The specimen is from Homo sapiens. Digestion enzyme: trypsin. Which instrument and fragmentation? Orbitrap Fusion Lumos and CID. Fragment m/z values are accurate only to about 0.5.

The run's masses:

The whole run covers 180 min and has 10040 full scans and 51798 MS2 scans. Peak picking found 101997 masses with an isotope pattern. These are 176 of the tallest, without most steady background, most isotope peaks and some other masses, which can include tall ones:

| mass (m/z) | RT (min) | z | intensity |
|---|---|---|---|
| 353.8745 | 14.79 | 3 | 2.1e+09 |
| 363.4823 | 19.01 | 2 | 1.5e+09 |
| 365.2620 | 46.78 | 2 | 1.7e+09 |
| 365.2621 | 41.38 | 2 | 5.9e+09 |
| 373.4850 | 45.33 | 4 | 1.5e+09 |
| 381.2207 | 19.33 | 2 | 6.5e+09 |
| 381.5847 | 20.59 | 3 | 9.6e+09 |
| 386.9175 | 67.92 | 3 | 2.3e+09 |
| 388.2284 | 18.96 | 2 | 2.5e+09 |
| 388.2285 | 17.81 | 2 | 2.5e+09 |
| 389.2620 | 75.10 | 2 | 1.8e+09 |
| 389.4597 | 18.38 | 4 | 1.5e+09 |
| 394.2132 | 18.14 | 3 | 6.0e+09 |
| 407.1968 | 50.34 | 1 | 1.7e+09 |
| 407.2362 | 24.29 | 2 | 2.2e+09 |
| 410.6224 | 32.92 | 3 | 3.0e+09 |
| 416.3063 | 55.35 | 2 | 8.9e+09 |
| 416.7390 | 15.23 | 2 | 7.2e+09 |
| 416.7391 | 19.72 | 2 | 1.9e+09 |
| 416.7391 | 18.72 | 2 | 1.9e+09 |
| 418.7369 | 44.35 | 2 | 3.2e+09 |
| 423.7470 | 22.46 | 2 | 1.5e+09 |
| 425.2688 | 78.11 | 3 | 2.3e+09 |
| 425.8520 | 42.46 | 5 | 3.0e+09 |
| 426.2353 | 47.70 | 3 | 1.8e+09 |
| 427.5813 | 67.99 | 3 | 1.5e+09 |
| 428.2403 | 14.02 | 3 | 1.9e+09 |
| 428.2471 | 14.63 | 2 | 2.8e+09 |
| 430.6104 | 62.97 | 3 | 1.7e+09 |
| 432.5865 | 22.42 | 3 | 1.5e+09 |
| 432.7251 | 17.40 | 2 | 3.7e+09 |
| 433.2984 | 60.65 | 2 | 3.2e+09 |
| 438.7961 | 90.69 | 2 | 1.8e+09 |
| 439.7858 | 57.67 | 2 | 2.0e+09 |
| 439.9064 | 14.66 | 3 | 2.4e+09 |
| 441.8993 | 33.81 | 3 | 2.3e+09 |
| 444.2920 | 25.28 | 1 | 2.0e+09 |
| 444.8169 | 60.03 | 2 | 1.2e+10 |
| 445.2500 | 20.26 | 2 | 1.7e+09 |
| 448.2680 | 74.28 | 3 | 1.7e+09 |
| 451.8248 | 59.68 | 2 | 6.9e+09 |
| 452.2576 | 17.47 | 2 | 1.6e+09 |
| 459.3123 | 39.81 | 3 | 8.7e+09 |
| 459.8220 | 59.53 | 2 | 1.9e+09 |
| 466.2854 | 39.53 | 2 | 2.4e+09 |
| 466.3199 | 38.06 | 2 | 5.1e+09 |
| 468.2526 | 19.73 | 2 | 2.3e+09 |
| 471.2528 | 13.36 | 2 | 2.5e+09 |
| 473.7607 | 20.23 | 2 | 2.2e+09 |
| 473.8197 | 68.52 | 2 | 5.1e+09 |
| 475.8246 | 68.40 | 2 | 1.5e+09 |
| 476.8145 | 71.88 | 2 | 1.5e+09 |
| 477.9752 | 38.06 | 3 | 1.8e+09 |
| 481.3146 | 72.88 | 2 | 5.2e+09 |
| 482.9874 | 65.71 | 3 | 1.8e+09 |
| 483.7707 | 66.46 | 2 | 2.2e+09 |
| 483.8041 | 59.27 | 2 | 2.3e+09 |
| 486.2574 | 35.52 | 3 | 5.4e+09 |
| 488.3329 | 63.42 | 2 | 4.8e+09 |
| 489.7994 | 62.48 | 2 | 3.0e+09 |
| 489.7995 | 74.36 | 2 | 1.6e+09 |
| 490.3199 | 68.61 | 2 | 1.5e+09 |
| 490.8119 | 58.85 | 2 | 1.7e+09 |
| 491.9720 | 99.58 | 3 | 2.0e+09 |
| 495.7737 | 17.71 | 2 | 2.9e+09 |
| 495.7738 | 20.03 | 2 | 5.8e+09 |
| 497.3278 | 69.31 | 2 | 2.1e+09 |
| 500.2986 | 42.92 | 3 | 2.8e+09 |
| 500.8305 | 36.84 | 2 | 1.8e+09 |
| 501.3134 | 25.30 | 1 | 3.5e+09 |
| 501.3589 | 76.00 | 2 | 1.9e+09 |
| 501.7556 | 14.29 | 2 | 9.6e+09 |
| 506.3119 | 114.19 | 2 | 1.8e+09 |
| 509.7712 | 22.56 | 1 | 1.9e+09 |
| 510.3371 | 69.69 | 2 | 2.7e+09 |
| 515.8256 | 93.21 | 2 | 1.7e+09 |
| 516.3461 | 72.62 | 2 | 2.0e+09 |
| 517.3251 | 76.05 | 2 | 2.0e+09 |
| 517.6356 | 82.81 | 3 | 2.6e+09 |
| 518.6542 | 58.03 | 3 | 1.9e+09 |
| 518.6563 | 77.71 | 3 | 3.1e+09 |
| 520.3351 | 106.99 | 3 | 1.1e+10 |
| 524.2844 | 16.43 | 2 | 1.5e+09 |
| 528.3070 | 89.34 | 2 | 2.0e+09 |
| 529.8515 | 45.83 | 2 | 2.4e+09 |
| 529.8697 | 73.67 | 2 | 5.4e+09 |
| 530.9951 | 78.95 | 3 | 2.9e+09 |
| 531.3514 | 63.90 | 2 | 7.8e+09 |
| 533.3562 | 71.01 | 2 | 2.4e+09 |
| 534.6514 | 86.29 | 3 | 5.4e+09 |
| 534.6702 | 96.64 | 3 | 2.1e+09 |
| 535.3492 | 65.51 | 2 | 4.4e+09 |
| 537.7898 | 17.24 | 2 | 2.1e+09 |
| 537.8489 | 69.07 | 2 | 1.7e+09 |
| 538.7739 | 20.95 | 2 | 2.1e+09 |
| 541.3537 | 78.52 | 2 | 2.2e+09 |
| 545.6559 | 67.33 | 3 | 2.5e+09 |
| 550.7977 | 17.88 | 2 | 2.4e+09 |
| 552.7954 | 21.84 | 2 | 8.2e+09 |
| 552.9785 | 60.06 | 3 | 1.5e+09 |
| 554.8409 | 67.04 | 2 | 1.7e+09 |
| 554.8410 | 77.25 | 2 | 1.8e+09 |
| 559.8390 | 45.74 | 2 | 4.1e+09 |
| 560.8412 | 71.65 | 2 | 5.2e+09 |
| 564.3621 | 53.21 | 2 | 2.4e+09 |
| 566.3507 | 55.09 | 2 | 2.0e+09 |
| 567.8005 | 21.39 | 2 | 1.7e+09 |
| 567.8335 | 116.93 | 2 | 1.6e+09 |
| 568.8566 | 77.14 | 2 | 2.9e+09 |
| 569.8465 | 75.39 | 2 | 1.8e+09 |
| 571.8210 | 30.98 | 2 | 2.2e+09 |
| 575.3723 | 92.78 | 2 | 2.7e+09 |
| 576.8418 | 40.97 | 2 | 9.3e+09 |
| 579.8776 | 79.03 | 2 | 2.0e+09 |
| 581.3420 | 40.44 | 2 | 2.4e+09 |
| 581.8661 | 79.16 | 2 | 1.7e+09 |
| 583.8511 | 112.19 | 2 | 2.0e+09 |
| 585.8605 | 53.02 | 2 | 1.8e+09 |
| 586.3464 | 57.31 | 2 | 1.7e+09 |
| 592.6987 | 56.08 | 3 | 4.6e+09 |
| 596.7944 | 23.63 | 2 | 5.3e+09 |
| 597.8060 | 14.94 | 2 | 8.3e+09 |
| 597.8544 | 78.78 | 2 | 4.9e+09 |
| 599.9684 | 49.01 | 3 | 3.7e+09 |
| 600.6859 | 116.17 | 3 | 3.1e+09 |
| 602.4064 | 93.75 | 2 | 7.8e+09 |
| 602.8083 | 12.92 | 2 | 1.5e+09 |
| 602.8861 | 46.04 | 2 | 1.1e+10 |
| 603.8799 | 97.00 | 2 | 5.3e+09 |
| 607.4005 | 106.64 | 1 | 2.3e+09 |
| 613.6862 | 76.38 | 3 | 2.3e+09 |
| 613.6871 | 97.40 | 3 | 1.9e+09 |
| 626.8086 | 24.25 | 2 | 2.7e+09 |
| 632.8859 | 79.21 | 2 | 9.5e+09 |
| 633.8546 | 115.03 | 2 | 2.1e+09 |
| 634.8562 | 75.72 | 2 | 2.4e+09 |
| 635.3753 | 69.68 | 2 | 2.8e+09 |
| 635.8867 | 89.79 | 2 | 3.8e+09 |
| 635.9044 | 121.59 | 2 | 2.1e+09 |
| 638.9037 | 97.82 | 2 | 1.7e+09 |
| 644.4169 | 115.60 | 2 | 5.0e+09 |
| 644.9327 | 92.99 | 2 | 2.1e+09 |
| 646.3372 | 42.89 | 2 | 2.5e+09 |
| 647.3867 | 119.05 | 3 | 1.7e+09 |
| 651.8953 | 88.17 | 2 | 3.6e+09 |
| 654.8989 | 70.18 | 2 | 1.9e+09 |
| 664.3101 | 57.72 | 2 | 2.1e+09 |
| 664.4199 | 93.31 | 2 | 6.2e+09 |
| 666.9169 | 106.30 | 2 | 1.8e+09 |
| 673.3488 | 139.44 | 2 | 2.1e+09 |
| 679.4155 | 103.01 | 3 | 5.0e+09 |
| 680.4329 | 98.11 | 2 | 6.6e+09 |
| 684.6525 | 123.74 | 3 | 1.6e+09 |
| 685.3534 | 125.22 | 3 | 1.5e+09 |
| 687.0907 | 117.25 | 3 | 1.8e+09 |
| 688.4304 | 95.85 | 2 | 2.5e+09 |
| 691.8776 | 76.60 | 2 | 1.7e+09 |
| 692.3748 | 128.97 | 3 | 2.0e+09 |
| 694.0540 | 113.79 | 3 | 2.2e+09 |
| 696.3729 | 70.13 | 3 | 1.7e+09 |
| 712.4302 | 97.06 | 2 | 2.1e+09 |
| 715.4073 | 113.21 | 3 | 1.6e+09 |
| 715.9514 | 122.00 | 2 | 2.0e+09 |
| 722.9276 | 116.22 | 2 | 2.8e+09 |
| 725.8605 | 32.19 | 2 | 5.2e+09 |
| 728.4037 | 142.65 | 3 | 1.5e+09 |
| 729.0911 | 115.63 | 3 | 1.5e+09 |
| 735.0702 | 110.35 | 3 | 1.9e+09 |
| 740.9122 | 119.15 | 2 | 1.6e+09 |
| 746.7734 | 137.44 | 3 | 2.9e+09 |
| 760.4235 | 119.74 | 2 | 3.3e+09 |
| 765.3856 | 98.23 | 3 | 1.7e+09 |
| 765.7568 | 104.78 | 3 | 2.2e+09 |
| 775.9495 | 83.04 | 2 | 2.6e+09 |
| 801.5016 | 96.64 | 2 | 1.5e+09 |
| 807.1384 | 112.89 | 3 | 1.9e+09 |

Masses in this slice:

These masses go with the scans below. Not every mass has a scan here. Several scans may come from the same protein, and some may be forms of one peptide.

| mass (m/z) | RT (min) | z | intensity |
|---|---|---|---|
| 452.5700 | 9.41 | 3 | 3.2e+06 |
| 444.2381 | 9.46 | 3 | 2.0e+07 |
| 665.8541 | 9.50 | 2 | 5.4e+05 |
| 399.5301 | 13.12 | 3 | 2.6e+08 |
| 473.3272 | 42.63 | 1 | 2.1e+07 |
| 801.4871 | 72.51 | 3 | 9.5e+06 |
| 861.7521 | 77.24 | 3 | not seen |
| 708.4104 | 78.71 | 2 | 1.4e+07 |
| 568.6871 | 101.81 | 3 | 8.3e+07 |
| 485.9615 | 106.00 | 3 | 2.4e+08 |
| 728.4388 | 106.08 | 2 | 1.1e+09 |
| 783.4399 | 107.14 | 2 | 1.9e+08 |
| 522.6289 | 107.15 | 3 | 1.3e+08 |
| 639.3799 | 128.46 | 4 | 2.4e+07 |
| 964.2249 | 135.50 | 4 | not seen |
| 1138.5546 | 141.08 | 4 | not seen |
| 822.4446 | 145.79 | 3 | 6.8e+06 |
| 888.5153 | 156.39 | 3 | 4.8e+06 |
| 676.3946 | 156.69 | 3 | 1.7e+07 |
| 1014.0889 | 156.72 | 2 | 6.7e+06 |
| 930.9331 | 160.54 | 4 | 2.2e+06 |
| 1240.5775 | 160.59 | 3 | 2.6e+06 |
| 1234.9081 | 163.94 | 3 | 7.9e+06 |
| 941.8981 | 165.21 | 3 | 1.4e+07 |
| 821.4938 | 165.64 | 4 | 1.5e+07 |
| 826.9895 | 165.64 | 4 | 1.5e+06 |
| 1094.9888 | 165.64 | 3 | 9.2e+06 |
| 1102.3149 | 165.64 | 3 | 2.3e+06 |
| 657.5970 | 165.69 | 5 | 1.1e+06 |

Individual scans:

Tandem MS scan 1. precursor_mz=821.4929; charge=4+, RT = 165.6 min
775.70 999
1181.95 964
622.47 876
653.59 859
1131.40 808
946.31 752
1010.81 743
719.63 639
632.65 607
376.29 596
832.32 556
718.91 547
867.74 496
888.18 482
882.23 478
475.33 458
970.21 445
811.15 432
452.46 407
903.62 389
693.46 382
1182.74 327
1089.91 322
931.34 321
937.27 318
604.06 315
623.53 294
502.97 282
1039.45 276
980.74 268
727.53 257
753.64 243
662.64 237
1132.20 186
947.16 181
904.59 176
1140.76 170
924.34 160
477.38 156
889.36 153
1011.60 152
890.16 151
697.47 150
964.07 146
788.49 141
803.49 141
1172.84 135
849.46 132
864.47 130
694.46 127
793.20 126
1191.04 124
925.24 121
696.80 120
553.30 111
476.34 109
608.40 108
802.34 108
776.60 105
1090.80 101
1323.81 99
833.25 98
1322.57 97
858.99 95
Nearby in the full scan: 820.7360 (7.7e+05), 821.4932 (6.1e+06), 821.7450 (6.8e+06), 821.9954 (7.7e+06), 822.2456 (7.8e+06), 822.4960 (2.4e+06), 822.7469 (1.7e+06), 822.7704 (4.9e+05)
Call: (tmt)-VVLSVPAEVTVILLDIEGTTTPIAFVK(tmt), 0.99
Protein: Enolase-phosphatase E1 (ENOPH1, Q9UHY7)
Identified fragments: 376.29 -> y(1), 452.46 -> y(6)(2+), 475.33 -> y(2), 476.34 -> y(2) M+1, 502.97 -> y(7)(2+), 604.06 -> y(9)(2+), 622.47 -> y(3), 623.53 -> y(3) M+1, 693.46 -> y(4), 694.46 -> y(4) M+1, 727.53 -> b(5), 753.64 -> y(12)(2+), 775.70 -> b(13)(2+), 788.49 -> y(5)-18, 811.15 -> y(13)(2+), 832.32 -> b(14)(2+), 867.74 -> y(14)(2+), 903.62 -> y(6), 904.59 -> y(6) M+1, 924.34 -> y(15)(2+), 937.27 -> b(16)-18(2+), 946.31 -> b(16)(2+), 980.74 -> y(16)(2+), 1010.81 -> b(17)(2+), 1039.45 -> b(18)(2+), 1089.91 -> b(19)(2+), 1131.40 -> b(20)-18(2+), 1191.04 -> b(21)(2+), 1323.81 -> b(11)

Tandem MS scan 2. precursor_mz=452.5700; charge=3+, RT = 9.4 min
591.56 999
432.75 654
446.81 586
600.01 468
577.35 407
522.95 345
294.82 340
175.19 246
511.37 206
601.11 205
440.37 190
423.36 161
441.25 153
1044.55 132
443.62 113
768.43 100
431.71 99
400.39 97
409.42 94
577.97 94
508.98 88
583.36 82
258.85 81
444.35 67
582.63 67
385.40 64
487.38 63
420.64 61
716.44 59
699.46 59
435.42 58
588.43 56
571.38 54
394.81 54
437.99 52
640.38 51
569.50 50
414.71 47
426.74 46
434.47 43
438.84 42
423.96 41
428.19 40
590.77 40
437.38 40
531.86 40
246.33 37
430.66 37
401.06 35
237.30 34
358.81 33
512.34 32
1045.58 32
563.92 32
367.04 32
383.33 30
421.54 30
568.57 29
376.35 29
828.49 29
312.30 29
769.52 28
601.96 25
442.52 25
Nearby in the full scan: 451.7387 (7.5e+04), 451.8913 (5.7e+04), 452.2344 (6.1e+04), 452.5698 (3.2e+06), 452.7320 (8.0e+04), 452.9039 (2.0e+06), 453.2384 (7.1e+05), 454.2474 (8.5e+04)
Call: (tmt)-SRDQEAGAHR, 0.99
Protein: tRNA endonuclease ANKZF1 (ANKZF1, Q9H8Y5)
Identified fragments: 175.19 -> y(1), 237.30 -> b(2)(2+), 294.82 -> b(3)(2+), 358.81 -> b(4)(2+), 383.33 -> y(3), 423.36 -> b(5)(2+) or y(4)-17, 440.37 -> y(4), 446.81 -> precursor-18(3+), 487.38 -> b(7)(2+), 511.37 -> y(5), 512.34 -> y(5) M+1, 522.95 -> b(8)(2+), 571.38 -> b(3)-17, 588.43 -> b(3), 591.56 -> b(9)(2+), 640.38 -> y(6), 699.46 -> b(4)-17, 716.44 -> b(4), 768.43 -> y(7), 769.52 -> y(7) M+1, 828.49 -> b(5)-17, 1044.55 -> b(8), 1045.58 -> b(8) M+1

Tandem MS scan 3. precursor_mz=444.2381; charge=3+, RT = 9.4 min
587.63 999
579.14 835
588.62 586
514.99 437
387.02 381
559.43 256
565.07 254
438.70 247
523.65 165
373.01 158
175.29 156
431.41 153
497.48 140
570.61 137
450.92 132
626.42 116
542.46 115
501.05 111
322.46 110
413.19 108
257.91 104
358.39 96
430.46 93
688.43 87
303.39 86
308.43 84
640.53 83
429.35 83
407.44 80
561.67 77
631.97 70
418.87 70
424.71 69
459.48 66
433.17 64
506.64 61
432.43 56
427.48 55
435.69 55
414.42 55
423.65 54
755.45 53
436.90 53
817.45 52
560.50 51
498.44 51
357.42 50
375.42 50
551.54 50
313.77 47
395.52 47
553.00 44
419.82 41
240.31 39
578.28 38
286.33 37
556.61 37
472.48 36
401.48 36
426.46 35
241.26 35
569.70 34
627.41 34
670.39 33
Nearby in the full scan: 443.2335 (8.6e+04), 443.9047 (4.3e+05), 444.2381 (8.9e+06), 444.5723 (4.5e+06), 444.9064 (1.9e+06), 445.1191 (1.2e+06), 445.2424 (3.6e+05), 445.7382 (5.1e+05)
Call: (tmt)-QREEQQQR, 0.99
Protein: tRNA endonuclease ANKZF1 (ANKZF1, Q9H8Y5)
Identified fragments: 175.29 -> y(1), 257.91 -> b(2)(2+), 286.33 -> y(2)-17, 303.39 -> y(2), 322.46 -> b(3)(2+), 358.39 -> b(1), 387.02 -> b(4)(2+), 431.41 -> y(3), 432.43 -> y(3) M+1, 438.70 -> precursor-18(3+), 450.92 -> b(5)(2+), 497.48 -> b(2)-17, 498.44 -> b(2)-17 M+1, 514.99 -> b(6)(2+), 559.43 -> y(4), 560.50 -> y(4) M+1, 579.14 -> b(7)(2+), 626.42 -> b(3)-17, 627.41 -> b(3)-17 M+1, 688.43 -> y(5), 817.45 -> y(6)

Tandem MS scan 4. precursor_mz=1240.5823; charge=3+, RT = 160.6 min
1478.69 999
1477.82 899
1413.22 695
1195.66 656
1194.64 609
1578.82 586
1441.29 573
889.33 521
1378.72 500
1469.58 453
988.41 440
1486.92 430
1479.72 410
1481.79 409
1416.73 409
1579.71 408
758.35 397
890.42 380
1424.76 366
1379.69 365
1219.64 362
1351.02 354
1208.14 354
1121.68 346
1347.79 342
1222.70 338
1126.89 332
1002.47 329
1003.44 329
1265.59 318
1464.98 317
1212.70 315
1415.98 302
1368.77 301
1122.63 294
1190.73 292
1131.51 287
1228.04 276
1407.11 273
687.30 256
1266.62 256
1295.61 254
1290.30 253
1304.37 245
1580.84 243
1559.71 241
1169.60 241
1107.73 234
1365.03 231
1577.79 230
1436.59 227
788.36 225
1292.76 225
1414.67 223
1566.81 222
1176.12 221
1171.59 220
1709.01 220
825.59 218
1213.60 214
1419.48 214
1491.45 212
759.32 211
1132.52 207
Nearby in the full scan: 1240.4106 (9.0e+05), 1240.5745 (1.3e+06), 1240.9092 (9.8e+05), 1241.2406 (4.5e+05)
Call: (tmt)-SNLFEDATSALVTGQSYEN(deam)MVTEIMSM(ox)GYER, 0.60; (tmt)-SNLFEDATSALVTGQSYENMVTEIMSM(ox)GYER selected as M+1, 0.10; (tmt)-SN(deam)LFEDATSALVTGQSYENMVTEIMSM(ox)GYER, 0.05; (tmt)-SNLFEDATSALVTGQ(deam)SYENMVTEIMSM(ox)GYER, 0.05
The extra dalton could be deamidation or an isotope peak.
Protein: UV excision repair protein RAD23 homolog B (RAD23B, P54727)
Identified fragments for the leading candidate: 758.35 -> y(6), 759.32 -> y(6) M+1, 889.33 -> y(7), 890.42 -> y(7) M+1, 1002.47 -> y(8), 1131.51 -> y(9), 1132.52 -> y(9) M+1, 1171.59 -> y(20)(2+), 1194.64 -> b(9), 1228.04 -> y(21)(2+), 1265.59 -> b(10), 1266.62 -> b(10) M+1, 1295.61 -> b(22)(2+), 1378.72 -> b(11), 1379.69 -> b(11) M+1, 1407.11 -> b(24)-18(2+), 1477.82 -> b(12), 1478.69 -> b(12) M+1, 1481.79 -> b(25)(2+), 1559.71 -> y(13)-18, 1577.79 -> y(13), 1578.82 -> b(13), 1579.71 -> b(13) M+1, 1709.01 -> b(29)(2+)

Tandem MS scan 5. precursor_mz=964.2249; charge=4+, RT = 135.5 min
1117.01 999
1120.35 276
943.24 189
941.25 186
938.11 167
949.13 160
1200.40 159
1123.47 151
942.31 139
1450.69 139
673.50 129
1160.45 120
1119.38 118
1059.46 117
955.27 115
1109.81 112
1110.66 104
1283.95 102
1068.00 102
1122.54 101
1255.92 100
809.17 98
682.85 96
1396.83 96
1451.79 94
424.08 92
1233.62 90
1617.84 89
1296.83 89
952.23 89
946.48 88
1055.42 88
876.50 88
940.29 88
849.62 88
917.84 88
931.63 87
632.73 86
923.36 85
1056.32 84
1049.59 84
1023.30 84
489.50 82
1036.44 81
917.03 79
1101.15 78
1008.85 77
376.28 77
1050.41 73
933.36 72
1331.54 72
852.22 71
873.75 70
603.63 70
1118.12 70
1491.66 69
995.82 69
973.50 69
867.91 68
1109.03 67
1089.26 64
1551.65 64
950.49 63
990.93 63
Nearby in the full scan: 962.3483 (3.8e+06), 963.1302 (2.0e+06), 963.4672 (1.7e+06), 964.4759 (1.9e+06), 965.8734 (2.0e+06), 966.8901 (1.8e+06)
Call: (tmt)-EQSELDQDLDDVEEVEEEETGEETK(tmt)LK(tmt) selected as M+1, 0.85
Protein: Nucleosome assembly protein 1-like 1 (NAP1L1, P55209)
Identified fragments: 376.28 -> y(1), 424.08 -> y(3)(2+), 489.50 -> y(2), 603.63 -> y(6)(2+), 873.75 -> b(13)(2+), 938.11 -> b(14)(2+), 1059.46 -> b(7), 1119.38 -> y(15)(2+), 1283.95 -> y(18)(2+)

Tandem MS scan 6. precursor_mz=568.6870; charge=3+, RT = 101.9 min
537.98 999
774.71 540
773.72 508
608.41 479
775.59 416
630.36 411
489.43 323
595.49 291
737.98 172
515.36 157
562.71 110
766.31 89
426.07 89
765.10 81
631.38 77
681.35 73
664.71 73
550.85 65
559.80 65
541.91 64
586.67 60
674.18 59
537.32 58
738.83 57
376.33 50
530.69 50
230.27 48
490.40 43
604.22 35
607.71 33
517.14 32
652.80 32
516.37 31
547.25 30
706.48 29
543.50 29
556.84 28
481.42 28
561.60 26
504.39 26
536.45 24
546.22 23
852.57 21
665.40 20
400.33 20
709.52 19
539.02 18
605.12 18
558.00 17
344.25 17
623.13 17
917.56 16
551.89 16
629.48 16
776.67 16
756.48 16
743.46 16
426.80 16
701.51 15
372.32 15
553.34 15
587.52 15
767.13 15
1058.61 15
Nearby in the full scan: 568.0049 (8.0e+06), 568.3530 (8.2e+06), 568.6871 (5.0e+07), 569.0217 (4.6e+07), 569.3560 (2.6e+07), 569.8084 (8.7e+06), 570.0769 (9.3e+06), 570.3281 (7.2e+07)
Call: (tmt)-GLDDIK(tmt)DLK(tmt), 0.99
Protein: Helicase MOV-10 (MOV10, Q9HCE1)
Identified fragments: 376.33 -> y(1), 481.42 -> y(4)(2+), 489.43 -> y(2), 490.40 -> y(2) M+1, 515.36 -> b(3), 516.37 -> b(3) M+1, 537.98 -> y(5)(2+), 550.85 -> b(6)(2+), 562.71 -> precursor-18(3+), 595.49 -> y(6)(2+), 608.41 -> b(7)(2+), 630.36 -> b(4), 631.38 -> b(4) M+1

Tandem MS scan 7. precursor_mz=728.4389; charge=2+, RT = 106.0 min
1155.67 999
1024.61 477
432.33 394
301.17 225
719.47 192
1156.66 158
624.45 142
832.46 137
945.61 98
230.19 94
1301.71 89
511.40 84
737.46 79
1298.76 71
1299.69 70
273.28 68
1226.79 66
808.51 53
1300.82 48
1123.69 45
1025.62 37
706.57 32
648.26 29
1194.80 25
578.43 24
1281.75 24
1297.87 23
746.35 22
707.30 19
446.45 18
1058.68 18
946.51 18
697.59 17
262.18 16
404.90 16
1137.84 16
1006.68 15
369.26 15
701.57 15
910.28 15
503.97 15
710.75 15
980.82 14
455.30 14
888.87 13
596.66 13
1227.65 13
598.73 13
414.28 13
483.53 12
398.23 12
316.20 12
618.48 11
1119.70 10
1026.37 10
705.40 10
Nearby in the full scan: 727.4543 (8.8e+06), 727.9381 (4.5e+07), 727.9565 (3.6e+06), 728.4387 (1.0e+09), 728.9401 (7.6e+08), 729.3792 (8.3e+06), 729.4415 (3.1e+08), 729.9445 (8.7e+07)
Call: (tmt)-APILIATDVASR, 0.99
Protein: Probable ATP-dependent RNA helicase DDX5 (DDX5, P17844) (or a close relative)
Identified fragments: 262.18 -> y(2), 273.28 -> a(1), 301.17 -> b(1), 432.33 -> y(4), 511.40 -> b(3), 578.43 -> y(11)(2+), 624.45 -> b(4), 648.26 -> y(6), 737.46 -> b(5), 808.51 -> b(6), 832.46 -> y(8), 945.61 -> y(9), 946.51 -> y(9) M+1, 1024.61 -> b(8), 1025.62 -> b(8) M+1, 1123.69 -> b(9), 1155.67 -> y(11), 1156.66 -> y(11) M+1, 1194.80 -> b(10), 1281.75 -> b(11)

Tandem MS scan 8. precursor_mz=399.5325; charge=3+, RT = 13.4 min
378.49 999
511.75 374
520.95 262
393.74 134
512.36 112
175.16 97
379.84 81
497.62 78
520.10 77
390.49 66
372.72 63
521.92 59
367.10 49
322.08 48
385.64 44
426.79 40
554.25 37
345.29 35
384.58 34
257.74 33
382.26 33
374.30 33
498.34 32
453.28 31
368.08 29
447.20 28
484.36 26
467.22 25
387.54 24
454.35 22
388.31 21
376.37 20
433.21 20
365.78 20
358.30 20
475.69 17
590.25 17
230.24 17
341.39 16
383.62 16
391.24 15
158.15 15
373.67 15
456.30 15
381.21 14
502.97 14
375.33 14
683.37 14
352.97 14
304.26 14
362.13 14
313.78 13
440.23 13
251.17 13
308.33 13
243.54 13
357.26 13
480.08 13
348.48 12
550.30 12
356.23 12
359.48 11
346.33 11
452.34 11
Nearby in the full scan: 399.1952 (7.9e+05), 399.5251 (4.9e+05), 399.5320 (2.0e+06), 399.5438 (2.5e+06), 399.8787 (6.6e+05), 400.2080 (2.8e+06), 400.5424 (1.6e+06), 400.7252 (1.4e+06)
Call: (tmt)-DRENYDR, 0.60
Protein: Probable ATP-dependent RNA helicase DDX5 (DDX5, P17844), if the peptide is right
Identified fragments: 175.16 -> y(1), 345.29 -> b(1), 372.72 -> b(4)(2+), 393.74 -> precursor-18(3+), 426.79 -> y(6)(2+), 453.28 -> y(3), 484.36 -> b(2)-17, 511.75 -> b(6)(2+)

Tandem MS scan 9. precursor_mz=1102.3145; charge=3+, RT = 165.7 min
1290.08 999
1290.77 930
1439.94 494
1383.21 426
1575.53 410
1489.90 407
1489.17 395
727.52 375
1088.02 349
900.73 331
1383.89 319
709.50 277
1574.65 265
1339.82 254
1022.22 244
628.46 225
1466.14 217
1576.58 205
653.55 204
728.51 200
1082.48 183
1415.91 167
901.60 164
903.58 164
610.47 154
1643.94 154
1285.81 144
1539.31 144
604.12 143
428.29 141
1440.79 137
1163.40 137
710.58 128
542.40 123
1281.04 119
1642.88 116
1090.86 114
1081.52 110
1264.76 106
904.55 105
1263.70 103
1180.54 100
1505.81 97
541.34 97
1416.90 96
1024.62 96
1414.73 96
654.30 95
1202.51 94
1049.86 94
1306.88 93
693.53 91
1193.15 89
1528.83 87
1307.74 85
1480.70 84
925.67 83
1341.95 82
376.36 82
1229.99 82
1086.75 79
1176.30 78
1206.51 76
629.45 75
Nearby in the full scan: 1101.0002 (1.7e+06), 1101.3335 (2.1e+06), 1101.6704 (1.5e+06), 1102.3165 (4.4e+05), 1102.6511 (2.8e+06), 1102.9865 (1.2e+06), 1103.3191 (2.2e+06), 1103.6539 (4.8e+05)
Against scan 1, the neutral mass is about 21.98 Da heavier. The peaks in common include scan 1's b(5), y(1), y(4) and y(6).
Call: (tmt)-VVLSVPAEVTVILLDIEGTTTPIAFVK(tmt), carrying a sodium ion in place of a proton (+21.982 Da) at an undetermined site, 0.90
Protein: Enolase-phosphatase E1 (ENOPH1, Q9UHY7)
Identified fragments: 376.36 -> y(1), 428.29 -> b(2), 541.34 -> b(3), 610.47 -> b(4)-18, 628.46 -> b(4), 629.45 -> b(4) M+1, 693.53 -> y(4), 709.50 -> b(5)-18, 710.58 -> b(5)-18 M+1, 727.52 -> b(5), 728.51 -> b(5) M+1, 900.73 -> b(15)(2+), 903.58 -> y(6), 904.55 -> y(6) M+1, 1024.62 -> b(8), 1263.70 -> y(10), 1290.08 -> y(22)(2+), 1306.88 -> b(23)(2+), 1383.21 -> y(24)(2+), 1415.91 -> b(25)(2+), 1489.17 -> y(26)(2+), 1505.81 -> y(12), 1642.88 -> y(13)

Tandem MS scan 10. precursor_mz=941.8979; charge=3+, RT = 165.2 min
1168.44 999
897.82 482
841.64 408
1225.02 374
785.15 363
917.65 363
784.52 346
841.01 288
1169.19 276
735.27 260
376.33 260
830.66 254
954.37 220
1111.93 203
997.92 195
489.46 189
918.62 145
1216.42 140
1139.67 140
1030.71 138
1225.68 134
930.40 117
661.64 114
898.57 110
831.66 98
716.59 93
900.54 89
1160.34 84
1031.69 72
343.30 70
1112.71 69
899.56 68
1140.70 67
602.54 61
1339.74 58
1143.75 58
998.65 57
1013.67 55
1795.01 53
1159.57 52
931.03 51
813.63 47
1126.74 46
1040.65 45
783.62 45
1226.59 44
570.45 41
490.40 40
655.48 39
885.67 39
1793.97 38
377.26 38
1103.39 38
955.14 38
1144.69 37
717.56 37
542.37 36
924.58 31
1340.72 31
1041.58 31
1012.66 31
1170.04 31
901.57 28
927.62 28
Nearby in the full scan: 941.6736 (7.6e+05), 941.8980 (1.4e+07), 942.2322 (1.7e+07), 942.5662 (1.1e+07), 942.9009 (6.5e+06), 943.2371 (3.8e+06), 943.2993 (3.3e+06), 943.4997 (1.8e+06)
Call: (tmt)-IPEDVSGLVSLEVLILSNNLLK(tmt), 0.99
Protein: Leucine-rich repeat protein SHOC-2 (SHOC2, Q9UQ13)
Identified fragments: 343.30 -> b(1), 376.33 -> y(1), 377.26 -> y(1) M+1, 489.46 -> y(2), 490.40 -> y(2) M+1, 602.54 -> y(3), 661.64 -> b(11)-18(2+), 716.59 -> y(4), 717.56 -> y(4) M+1, 735.27 -> b(12)(2+), 783.62 -> b(5), 784.52 -> b(13)(2+), 813.63 -> y(5)-17, 830.66 -> y(5), 831.66 -> y(5) M+1, 841.01 -> b(14)(2+), 897.82 -> b(15)(2+), 900.54 -> y(6)-17, 901.57 -> y(6)-17 M+1, 917.65 -> y(6), 918.62 -> y(6) M+1, 927.62 -> b(7), 954.37 -> b(16)(2+), 997.92 -> b(17)(2+), 1013.67 -> y(7)-17, 1030.71 -> y(7), 1031.69 -> y(7) M+1, 1040.65 -> b(8), 1041.58 -> b(8) M+1, 1111.93 -> b(19)(2+), 1126.74 -> y(8)-17, 1139.67 -> b(9), 1140.70 -> b(9) M+1, 1143.75 -> y(8), 1144.69 -> y(8) M+1, 1168.44 -> b(20)(2+), 1225.02 -> b(21)(2+), 1339.74 -> b(11), 1340.72 -> b(11) M+1, 1793.97 -> b(15), 1795.01 -> b(15) M+1

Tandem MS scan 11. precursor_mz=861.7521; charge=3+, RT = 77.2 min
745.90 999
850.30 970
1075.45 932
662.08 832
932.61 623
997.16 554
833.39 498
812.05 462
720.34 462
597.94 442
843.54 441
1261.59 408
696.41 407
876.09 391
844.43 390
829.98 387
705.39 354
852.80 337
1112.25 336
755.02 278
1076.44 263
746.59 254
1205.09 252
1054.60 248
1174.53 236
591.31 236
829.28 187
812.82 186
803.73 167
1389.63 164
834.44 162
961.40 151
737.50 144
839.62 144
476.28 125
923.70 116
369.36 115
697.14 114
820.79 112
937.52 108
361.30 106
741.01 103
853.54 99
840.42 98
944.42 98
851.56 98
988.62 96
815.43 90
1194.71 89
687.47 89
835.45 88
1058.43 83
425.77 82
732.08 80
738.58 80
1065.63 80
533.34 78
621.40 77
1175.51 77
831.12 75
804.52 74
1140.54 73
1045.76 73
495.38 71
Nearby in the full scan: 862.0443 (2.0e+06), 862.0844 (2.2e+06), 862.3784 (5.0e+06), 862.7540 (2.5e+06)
Call: (tmt)-QHELLSQEQSVNQLEDDGER, 0.98
Protein: Envoplakin (EVPL, Q92817)
Identified fragments: 361.30 -> y(3), 369.36 -> b(4)(2+), 425.77 -> b(5)(2+), 476.28 -> y(4), 495.38 -> b(2), 533.34 -> b(7)(2+), 591.31 -> y(5), 597.94 -> b(8)(2+), 662.08 -> b(9)(2+), 696.41 -> b(10)-18(2+), 705.39 -> b(10)(2+), 720.34 -> y(6), 737.50 -> b(4), 738.58 -> b(4) M+1, 745.90 -> b(11)-18(2+), 755.02 -> b(11)(2+), 812.05 -> b(12)(2+), 833.39 -> y(7), 834.44 -> y(7) M+1, 876.09 -> b(13)(2+), 923.70 -> b(14)-18(2+) or y(16)(2+), 932.61 -> b(14)(2+), 937.52 -> b(6), 944.42 -> y(8)-17, 961.40 -> y(8), 997.16 -> b(15)(2+), 1045.76 -> b(16)-18(2+), 1054.60 -> b(16)(2+), 1058.43 -> y(9)-17, 1065.63 -> b(7), 1075.45 -> y(9), 1076.44 -> y(9) M+1, 1112.25 -> b(17)(2+), 1140.54 -> b(18)(2+), 1174.53 -> y(10), 1175.51 -> y(10) M+1, 1194.71 -> b(8), 1205.09 -> b(19)(2+), 1261.59 -> y(11), 1389.63 -> y(12)

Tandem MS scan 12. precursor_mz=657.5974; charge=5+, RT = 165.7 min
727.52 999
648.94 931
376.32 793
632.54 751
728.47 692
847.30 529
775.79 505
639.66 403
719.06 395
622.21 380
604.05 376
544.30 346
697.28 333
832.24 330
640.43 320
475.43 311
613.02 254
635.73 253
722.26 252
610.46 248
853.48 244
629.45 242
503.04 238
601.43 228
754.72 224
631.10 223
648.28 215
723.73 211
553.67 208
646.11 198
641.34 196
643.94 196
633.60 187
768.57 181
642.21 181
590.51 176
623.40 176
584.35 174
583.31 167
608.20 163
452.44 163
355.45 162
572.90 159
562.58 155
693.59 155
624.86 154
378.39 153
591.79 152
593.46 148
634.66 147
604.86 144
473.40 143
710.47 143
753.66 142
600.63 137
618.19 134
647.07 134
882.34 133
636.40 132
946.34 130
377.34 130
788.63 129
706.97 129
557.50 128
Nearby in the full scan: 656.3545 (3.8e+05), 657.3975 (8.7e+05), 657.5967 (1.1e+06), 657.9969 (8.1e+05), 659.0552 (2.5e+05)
Call: (tmt)-VVLSVPAEVTVILLDIEGTTTPIAFVK(tmt) selected as M+1, 0.90
Protein: Enolase-phosphatase E1 (ENOPH1, Q9UHY7)
Identified fragments: 376.32 -> y(1), 377.34 -> y(1) M+1, 475.43 -> y(2), 604.05 -> y(9)(2+), 610.46 -> b(4)-18, 622.21 -> y(3), 623.40 -> y(3) M+1, 632.54 -> y(10)(2+), 693.59 -> y(4), 727.52 -> b(5), 775.79 -> b(13)(2+), 832.24 -> b(14)(2+), 946.34 -> b(16)(2+)

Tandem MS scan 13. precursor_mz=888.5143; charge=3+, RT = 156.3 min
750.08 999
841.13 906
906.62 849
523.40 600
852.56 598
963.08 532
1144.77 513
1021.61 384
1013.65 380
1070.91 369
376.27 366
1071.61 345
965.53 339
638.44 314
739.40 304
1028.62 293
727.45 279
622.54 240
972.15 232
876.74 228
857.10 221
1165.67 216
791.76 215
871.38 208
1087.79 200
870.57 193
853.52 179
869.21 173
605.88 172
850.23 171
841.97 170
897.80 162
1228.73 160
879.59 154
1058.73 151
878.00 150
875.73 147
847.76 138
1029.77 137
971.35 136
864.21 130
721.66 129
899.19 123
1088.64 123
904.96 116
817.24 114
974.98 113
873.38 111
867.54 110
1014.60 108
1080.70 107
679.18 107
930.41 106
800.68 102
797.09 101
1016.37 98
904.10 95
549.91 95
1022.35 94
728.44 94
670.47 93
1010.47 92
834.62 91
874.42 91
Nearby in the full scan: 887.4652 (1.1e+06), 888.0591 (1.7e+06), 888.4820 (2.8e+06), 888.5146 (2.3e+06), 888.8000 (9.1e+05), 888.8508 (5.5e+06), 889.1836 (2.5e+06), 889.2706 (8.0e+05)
Call: (tmt)-STAQQLAVTVGNVTVIITDFK(tmt), 0.99
Protein: RING1 and YY1-binding protein (RYBP, Q8N488)
Identified fragments: 376.27 -> y(1), 523.40 -> y(2), 605.88 -> b(10)-18(2+), 638.44 -> y(3), 727.45 -> b(5)-18, 728.44 -> b(5)-18 M+1, 739.40 -> y(4), 750.08 -> b(13)(2+), 800.68 -> b(14)(2+), 841.13 -> b(15)-18(2+), 850.23 -> b(15)(2+), 852.56 -> y(5), 853.52 -> y(5) M+1, 906.62 -> b(16)(2+), 963.08 -> b(17)(2+), 965.53 -> y(6), 1013.65 -> b(18)(2+), 1028.62 -> b(8), 1029.77 -> b(8) M+1, 1070.91 -> b(19)(2+), 1144.77 -> b(20)(2+), 1165.67 -> y(8), 1228.73 -> b(10)

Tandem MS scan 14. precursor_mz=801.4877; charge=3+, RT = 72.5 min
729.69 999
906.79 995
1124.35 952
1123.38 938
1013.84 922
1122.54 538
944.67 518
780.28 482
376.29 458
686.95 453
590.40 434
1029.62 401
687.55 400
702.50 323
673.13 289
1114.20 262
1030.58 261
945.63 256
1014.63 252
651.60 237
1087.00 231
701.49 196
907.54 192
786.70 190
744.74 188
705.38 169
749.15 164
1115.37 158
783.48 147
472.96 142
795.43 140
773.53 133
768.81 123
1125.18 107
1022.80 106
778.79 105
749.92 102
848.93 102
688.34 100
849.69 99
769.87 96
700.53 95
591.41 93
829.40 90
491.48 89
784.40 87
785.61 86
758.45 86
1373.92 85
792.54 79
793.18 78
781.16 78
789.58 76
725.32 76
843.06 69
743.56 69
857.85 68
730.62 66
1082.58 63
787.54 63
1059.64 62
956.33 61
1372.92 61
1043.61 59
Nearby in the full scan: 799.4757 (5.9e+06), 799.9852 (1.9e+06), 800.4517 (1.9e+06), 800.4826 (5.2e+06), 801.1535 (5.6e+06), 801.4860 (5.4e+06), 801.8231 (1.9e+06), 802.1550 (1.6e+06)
Call: (tmt)-LK(tmt)EDK(tmt)APQVDVDK(tmt) selected as M+1, 0.99
Protein: Glycine--tRNA ligase (GARS1, P41250)
Identified fragments: 376.29 -> y(1), 472.96 -> b(4)(2+), 491.48 -> y(2), 590.40 -> y(3), 591.41 -> y(3) M+1, 651.60 -> b(5)(2+), 686.95 -> b(6)(2+), 700.53 -> b(2), 705.38 -> y(4), 729.69 -> y(9)(2+), 795.43 -> precursor-18(3+), 829.40 -> b(3), 848.93 -> b(9)(2+), 906.79 -> b(10)(2+), 944.67 -> b(4), 945.63 -> b(4) M+1, 956.33 -> b(11)(2+), 1013.84 -> b(12)(2+), 1029.62 -> y(7), 1030.58 -> y(7) M+1, 1082.58 -> y(8)-18, 1372.92 -> b(6)

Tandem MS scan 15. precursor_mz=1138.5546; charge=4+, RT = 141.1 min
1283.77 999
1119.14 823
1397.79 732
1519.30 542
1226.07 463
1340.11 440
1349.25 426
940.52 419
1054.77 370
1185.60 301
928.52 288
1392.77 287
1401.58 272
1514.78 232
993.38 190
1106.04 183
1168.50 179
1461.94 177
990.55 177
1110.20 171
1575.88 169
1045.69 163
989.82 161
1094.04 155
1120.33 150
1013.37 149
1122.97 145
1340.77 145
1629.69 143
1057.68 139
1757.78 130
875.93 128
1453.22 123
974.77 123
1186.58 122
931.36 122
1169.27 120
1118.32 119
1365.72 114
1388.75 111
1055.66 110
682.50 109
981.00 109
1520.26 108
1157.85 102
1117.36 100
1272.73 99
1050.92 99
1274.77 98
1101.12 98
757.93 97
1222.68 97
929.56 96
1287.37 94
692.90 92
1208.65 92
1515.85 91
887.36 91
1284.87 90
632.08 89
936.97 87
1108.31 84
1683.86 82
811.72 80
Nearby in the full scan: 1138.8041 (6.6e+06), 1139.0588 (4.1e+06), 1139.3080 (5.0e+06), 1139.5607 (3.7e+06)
Call: (ac)-ADIDNK(tmt)EQSELDQDLDDVEEVEEEETGEETK(tmt)LK(tmt), 0.99
Protein: Nucleosome assembly protein 1-like 1 (NAP1L1, P55209)
Identified fragments: 632.08 -> y(7)(2+), 682.50 -> y(8)(2+), 757.93 -> b(11)(2+), 928.52 -> b(6), 929.56 -> b(6) M+1, 936.97 -> b(14)(2+), 940.52 -> y(12)(2+), 1013.37 -> y(22)(3+), 1050.92 -> b(16)(2+) or y(23)(3+), 1054.77 -> y(14)(2+), 1057.68 -> b(7), 1094.04 -> y(24)(3+), 1119.14 -> y(15)(2+), 1168.50 -> y(16)(2+) or b(8)-17, 1185.60 -> b(8), 1186.58 -> b(8) M+1, 1222.68 -> b(19)(2+), 1226.07 -> y(17)(2+), 1272.73 -> b(9), 1283.77 -> y(18)(2+), 1287.37 -> b(20)(2+), 1340.11 -> y(19)(2+), 1397.79 -> y(20)(2+), 1401.58 -> b(10), 1461.94 -> y(21)(2+), 1514.78 -> b(11), 1515.85 -> b(11) M+1, 1519.30 -> y(22)(2+), 1575.88 -> y(23)(2+), 1629.69 -> b(12), 1683.86 -> y(25)(2+), 1757.78 -> b(13)

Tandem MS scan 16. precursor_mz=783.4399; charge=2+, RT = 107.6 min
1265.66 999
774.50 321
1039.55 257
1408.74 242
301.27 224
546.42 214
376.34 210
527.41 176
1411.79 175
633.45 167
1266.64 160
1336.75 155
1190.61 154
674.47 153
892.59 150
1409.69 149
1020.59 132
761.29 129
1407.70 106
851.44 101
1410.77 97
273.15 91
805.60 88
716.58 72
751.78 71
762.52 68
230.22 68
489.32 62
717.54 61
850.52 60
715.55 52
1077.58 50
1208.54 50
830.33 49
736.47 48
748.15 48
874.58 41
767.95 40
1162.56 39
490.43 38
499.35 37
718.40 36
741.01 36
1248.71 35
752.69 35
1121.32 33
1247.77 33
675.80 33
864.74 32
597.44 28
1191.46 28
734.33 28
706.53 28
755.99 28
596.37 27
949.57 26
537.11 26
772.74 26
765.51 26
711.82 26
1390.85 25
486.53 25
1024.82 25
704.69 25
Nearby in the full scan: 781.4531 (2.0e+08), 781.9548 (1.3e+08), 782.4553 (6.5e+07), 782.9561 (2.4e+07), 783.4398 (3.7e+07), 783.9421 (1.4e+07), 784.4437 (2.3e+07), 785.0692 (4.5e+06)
Call: (tmt)-APEFSMQGLK(tmt), 0.99
Protein: Epithelial cell adhesion molecule (EPCAM, P16422)
Identified fragments: 273.15 -> a(1), 301.27 -> b(1), 376.34 -> y(1), 489.32 -> y(2), 499.35 -> a(3), 527.41 -> b(3), 546.42 -> y(3), 633.45 -> y(9)(2+), 674.47 -> b(4) or y(4), 774.50 -> precursor-18(2+), 805.60 -> y(5), 892.59 -> y(6), 1020.59 -> b(7), 1039.55 -> y(7), 1077.58 -> b(8), 1190.61 -> b(9), 1191.46 -> b(9) M+1, 1247.77 -> y(9)-18, 1248.71 -> y(9)-17, 1265.66 -> y(9), 1266.64 -> y(9) M+1

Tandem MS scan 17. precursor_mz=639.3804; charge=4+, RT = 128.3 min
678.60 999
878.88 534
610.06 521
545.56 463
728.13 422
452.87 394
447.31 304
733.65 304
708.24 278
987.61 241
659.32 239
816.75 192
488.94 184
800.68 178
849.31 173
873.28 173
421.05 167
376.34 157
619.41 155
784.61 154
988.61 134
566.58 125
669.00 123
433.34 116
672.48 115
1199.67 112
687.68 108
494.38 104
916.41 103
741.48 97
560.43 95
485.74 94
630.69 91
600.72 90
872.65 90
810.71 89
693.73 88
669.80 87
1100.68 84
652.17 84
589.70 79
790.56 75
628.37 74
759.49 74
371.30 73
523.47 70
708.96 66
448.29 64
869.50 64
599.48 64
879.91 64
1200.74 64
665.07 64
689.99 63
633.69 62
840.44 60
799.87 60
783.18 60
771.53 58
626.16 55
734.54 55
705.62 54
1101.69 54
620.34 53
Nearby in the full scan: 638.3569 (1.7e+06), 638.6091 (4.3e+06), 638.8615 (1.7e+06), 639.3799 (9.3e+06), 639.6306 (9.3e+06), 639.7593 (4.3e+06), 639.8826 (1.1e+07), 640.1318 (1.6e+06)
Call: (tmt)-DTLLSVEIVHELK(tmt)GEGK(tmt), 0.99
Protein: Cap-specific mRNA (nucleoside-2'-O-)-methyltransferase 1 (CMTR1, Q8N1G2)
Identified fragments: 376.34 -> y(1), 433.34 -> y(2), 452.87 -> y(8)(3+), 488.94 -> y(5)(2+), 545.56 -> y(6)(2+), 566.58 -> y(11)(3+), 600.72 -> b(9)(2+), 610.06 -> y(7)(2+), 619.41 -> y(4), 620.34 -> y(4) M+1, 669.00 -> b(10)(2+), 672.48 -> b(4), 678.60 -> y(8)(2+), 708.24 -> b(15)(3+), 728.13 -> y(9)(2+), 733.65 -> b(11)(2+), 741.48 -> b(5)-18, 759.49 -> b(5), 784.61 -> y(10)(2+), 849.31 -> y(11)(2+), 987.61 -> b(7), 988.61 -> b(7) M+1, 1100.68 -> b(8), 1101.69 -> b(8) M+1, 1199.67 -> b(9)

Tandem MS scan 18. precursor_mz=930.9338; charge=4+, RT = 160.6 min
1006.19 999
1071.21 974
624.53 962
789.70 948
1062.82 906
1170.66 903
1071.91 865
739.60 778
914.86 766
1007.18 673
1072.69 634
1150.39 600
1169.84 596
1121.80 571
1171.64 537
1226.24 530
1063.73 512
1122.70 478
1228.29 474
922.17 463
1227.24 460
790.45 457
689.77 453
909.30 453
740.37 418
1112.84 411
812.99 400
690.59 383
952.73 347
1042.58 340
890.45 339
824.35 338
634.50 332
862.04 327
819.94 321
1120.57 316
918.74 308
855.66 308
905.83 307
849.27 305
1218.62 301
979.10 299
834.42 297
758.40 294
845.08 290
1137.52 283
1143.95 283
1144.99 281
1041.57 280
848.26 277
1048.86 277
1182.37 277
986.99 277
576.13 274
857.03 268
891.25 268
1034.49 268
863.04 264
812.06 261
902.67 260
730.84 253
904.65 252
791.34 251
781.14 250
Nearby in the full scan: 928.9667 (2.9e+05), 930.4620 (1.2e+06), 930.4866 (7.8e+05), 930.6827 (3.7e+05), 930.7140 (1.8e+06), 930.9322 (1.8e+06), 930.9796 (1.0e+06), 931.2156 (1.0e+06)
Call: (tmt)-SNLFEDATSALVTGQSYENMVTEIMSM(ox)GYER selected as M+2, 0.50; (tmt)-SNLFEDATSALVTGQSYENMVTEIM(ox)SMGYER selected as M+2, 0.10; (tmt)-DASANTGILLISGLQSEDEADYYC(cam)MIWPSNAS, 0.10; (tmt)-SNLFEDATSALVTGQSYENM(ox)VTEIMSMGYER selected as M+2, 0.10
Protein: UV excision repair protein RAD23 homolog B (RAD23B, P54727), if the peptide is right
Identified fragments for the leading candidate: 758.40 -> y(6), 1042.58 -> y(17)(2+), 1071.21 -> y(18)(2+), 1071.91 -> b(18)(2+), 1121.80 -> y(19)(2+)

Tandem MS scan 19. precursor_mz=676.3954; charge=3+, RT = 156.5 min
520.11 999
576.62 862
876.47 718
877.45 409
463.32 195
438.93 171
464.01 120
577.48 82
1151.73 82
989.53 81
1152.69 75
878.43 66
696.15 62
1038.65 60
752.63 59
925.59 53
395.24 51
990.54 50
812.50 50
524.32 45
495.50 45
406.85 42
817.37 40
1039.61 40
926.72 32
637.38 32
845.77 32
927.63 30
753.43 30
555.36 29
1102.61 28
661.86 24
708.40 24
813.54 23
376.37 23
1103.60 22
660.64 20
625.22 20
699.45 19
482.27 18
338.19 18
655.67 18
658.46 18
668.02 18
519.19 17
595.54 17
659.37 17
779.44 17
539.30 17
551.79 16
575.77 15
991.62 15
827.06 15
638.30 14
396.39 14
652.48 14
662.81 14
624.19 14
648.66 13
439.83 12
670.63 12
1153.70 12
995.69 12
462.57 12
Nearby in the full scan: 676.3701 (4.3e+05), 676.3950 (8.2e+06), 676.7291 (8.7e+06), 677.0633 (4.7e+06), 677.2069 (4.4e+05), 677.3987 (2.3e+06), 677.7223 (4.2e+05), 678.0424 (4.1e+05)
Call: (tmt)-DPLSGLLLLPAALEGYR, 0.99
Protein: Envoplakin (EVPL, Q92817)
Identified fragments: 395.24 -> y(3), 396.39 -> y(3) M+1, 438.93 -> y(8)(2+), 463.32 -> b(7)(2+), 495.50 -> y(9)(2+), 520.11 -> b(8)(2+), 524.32 -> y(4), 555.36 -> b(3), 576.62 -> b(9)(2+), 637.38 -> y(5), 638.30 -> y(5) M+1, 660.64 -> b(11)(2+), 696.15 -> b(12)(2+), 708.40 -> y(6), 752.63 -> b(13)(2+), 812.50 -> b(6), 813.54 -> b(6) M+1, 876.47 -> y(8), 877.45 -> y(8) M+1, 925.59 -> b(7), 926.72 -> b(7) M+1, 989.53 -> y(9), 990.54 -> y(9) M+1, 1038.65 -> b(8), 1039.61 -> b(8) M+1, 1102.61 -> y(10), 1103.60 -> y(10) M+1, 1151.73 -> b(9), 1152.69 -> b(9) M+1

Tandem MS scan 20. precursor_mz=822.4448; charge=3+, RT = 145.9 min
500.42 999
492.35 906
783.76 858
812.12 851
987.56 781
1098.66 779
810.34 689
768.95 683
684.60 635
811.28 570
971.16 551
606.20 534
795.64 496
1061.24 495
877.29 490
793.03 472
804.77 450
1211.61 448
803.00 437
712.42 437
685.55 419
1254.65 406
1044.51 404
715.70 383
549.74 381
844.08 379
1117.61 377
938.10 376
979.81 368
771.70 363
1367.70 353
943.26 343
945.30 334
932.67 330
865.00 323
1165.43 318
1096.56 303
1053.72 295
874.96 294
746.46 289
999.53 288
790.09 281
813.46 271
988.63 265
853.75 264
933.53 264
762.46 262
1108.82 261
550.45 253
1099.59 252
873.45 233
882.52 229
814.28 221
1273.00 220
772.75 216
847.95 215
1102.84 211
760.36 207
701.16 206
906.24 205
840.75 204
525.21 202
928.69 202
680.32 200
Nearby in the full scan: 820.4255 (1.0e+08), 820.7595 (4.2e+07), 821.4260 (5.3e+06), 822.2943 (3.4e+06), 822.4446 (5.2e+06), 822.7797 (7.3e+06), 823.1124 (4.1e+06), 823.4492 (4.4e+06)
Call: (tmt)-LGDAVEQGVINN(deam)TVLGYFIGR, 0.50; (tmt)-LGDAVEQGVIN(deam)NTVLGYFIGR, 0.40
The peaks do not settle the modification site.
Protein: Glycine--tRNA ligase (GARS1, P41250)
Identified fragments for the leading candidate: 492.35 -> y(4), 684.60 -> y(12)(2+), 712.42 -> y(6), 762.46 -> y(14)(2+) or b(13)-18(2+), 771.70 -> b(13)(2+), 812.12 -> b(14)-18(2+), 906.24 -> b(16)(2+), 987.56 -> b(17)(2+), 999.53 -> b(8), 1061.24 -> b(18)(2+), 1098.66 -> b(9), 1099.59 -> b(9) M+1, 1108.82 -> b(19)-18(2+), 1117.61 -> b(19)(2+), 1254.65 -> y(11), 1367.70 -> y(12)

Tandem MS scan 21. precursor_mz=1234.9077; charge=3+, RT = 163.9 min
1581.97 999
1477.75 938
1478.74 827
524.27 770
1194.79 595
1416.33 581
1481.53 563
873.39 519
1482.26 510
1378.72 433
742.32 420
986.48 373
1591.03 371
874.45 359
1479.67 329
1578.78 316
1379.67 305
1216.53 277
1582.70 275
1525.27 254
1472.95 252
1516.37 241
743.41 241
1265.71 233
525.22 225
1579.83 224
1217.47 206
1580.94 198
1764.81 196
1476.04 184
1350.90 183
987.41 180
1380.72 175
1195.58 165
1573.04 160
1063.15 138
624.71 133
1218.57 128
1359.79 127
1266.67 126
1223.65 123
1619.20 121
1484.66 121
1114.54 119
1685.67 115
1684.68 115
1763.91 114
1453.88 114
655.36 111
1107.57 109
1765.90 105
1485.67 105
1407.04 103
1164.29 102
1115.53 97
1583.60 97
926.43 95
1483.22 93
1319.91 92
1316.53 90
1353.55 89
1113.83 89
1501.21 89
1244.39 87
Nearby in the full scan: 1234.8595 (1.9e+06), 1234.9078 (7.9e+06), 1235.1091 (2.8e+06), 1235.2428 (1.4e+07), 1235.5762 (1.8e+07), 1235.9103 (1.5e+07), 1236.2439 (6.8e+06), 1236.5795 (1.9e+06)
Call: (tmt)-SNLFEDATSALVTGQSYENMVTEIMSMGYER, 0.99
Protein: UV excision repair protein RAD23 homolog B (RAD23B, P54727)
Identified fragments: 524.27 -> y(4), 525.22 -> y(4) M+1, 655.36 -> y(5), 742.32 -> y(6), 743.41 -> y(6) M+1, 873.39 -> y(7), 874.45 -> y(7) M+1, 986.48 -> y(8), 987.41 -> y(8) M+1, 1063.15 -> y(18)(2+) or b(18)-18(2+), 1107.57 -> b(8), 1113.83 -> y(19)(2+), 1115.53 -> y(9), 1194.79 -> b(20)(2+), 1216.53 -> y(10), 1217.47 -> y(10) M+1, 1244.39 -> b(21)(2+), 1265.71 -> b(10), 1266.67 -> b(10) M+1, 1378.72 -> b(11), 1379.67 -> b(11) M+1, 1477.75 -> b(12), 1478.74 -> b(12) M+1, 1481.53 -> b(25)(2+), 1578.78 -> b(13), 1579.83 -> b(13) M+1, 1763.91 -> b(15), 1764.81 -> b(30)(2+)

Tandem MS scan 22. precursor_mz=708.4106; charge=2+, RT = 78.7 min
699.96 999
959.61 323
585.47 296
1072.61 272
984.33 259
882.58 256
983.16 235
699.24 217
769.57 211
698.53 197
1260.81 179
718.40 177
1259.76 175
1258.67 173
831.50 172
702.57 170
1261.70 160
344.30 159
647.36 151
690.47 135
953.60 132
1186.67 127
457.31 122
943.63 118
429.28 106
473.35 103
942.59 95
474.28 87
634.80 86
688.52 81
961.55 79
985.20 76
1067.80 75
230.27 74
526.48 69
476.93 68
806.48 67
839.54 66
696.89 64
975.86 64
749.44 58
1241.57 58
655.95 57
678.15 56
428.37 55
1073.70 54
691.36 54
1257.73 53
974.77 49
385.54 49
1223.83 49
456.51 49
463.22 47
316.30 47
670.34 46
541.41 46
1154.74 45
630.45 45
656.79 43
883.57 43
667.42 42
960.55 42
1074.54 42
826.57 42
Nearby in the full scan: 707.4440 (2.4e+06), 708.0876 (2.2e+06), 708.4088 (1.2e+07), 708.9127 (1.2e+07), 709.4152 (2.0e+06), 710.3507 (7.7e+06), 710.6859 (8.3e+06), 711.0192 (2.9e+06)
Call: (tmt)-NLQLALANSSR, 0.99
Protein: DNA topoisomerase 2-binding protein 1 (TOPBP1, Q92547)
Identified fragments: 316.30 -> a(1), 344.30 -> b(1), 429.28 -> a(2), 457.31 -> b(2), 463.22 -> y(4), 585.47 -> b(3), 630.45 -> y(6)-17, 647.36 -> y(6), 698.53 -> b(4), 699.24 -> precursor-18(2+), 718.40 -> y(7), 769.57 -> b(5), 831.50 -> y(8), 882.58 -> b(6), 883.57 -> b(6) M+1, 942.59 -> y(9)-17, 953.60 -> b(7), 959.61 -> y(9), 960.55 -> y(9) M+1, 1067.80 -> b(8), 1072.61 -> y(10), 1073.70 -> y(10) M+1, 1154.74 -> b(9), 1223.83 -> b(10)-18

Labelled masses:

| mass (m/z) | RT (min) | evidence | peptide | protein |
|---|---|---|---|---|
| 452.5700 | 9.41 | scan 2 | (tmt)-SRDQEAGAHR | ANKZF1 |
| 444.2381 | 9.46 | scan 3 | (tmt)-QREEQQQR | ANKZF1 |
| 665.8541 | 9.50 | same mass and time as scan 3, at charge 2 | (tmt)-QREEQQQR | ANKZF1 |
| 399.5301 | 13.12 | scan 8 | (tmt)-DRENYDR (uncertain) | DDX5, if the peptide is right |
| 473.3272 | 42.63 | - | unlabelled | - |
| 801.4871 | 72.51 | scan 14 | (tmt)-LK(tmt)EDK(tmt)APQVDVDK(tmt) selected as M+1 | GARS1 |
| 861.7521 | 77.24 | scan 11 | (tmt)-QHELLSQEQSVNQLEDDGER | EVPL |
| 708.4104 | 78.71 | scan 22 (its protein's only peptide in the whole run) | (tmt)-NLQLALANSSR | TOPBP1 (rests on one peptide) |
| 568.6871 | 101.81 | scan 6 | (tmt)-GLDDIK(tmt)DLK(tmt) | MOV10 |
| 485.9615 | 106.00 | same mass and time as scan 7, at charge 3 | (tmt)-APILIATDVASR | DDX5 (or a close relative) |
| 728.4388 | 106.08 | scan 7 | (tmt)-APILIATDVASR | DDX5 (or a close relative) |
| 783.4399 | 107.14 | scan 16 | (tmt)-APEFSMQGLK(tmt) | EPCAM |
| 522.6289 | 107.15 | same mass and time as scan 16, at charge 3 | (tmt)-APEFSMQGLK(tmt) | EPCAM |
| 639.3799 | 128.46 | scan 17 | (tmt)-DTLLSVEIVHELK(tmt)GEGK(tmt) | CMTR1 |
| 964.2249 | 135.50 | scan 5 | (tmt)-EQSELDQDLDDVEEVEEEETGEETK(tmt)LK(tmt) selected as M+1 | NAP1L1 |
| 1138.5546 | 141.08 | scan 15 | (ac)-ADIDNK(tmt)EQSELDQDLDDVEEVEEEETGEETK(tmt)LK(tmt) | NAP1L1 |
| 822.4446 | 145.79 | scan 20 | (tmt)-LGDAVEQGVINN(deam)TVLGYFIGR (site uncertain) | GARS1 |
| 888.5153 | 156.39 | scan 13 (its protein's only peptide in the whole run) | (tmt)-STAQQLAVTVGNVTVIITDFK(tmt) | RYBP (rests on one peptide) |
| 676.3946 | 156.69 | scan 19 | (tmt)-DPLSGLLLLPAALEGYR | EVPL |
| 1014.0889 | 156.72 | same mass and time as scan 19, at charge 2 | (tmt)-DPLSGLLLLPAALEGYR | EVPL |
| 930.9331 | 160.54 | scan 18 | (tmt)-SNLFEDATSALVTGQSYENMVTEIMSM(ox)GYER selected as M+2 (only a guess) | RAD23B, if the peptide is right |
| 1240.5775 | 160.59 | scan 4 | (tmt)-SNLFEDATSALVTGQSYEN(deam)MVTEIMSM(ox)GYER (uncertain) | RAD23B |
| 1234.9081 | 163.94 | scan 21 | (tmt)-SNLFEDATSALVTGQSYENMVTEIMSMGYER | RAD23B |
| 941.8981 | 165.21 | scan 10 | (tmt)-IPEDVSGLVSLEVLILSNNLLK(tmt) | SHOC2 |
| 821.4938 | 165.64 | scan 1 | (tmt)-VVLSVPAEVTVILLDIEGTTTPIAFVK(tmt) | ENOPH1 |
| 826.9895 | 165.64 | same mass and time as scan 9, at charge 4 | (tmt)-VVLSVPAEVTVILLDIEGTTTPIAFVK(tmt) + a sodium ion in place of a proton (+21.982 Da) (site open) | ENOPH1 |
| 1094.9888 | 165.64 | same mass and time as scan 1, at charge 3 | (tmt)-VVLSVPAEVTVILLDIEGTTTPIAFVK(tmt) | ENOPH1 |
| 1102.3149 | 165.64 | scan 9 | (tmt)-VVLSVPAEVTVILLDIEGTTTPIAFVK(tmt) + a sodium ion in place of a proton (+21.982 Da) (site open) | ENOPH1 |
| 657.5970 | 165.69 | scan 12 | (tmt)-VVLSVPAEVTVILLDIEGTTTPIAFVK(tmt) selected as M+1 | ENOPH1 |

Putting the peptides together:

- Scans 2 and 3: 2 peptides of tRNA endonuclease ANKZF1 (ANKZF1, Q9H8Y5). These scans cover residues 447-456 and 627-634 of its 726 residues.
- Scans 5 and 15: 2 peptides of Nucleosome assembly protein 1-like 1 (NAP1L1, P55209). These scans cover residues 2-34 of its 391 residues.
- Scans 11 and 19: 2 peptides of Envoplakin (EVPL, Q92817). These scans cover residues 273-292 and 2003-2019 of its 2033 residues.
- Scans 14 and 20: 2 peptides of Glycine--tRNA ligase (GARS1, P41250). These scans cover residues 81-93 and 392-412 of its 739 residues.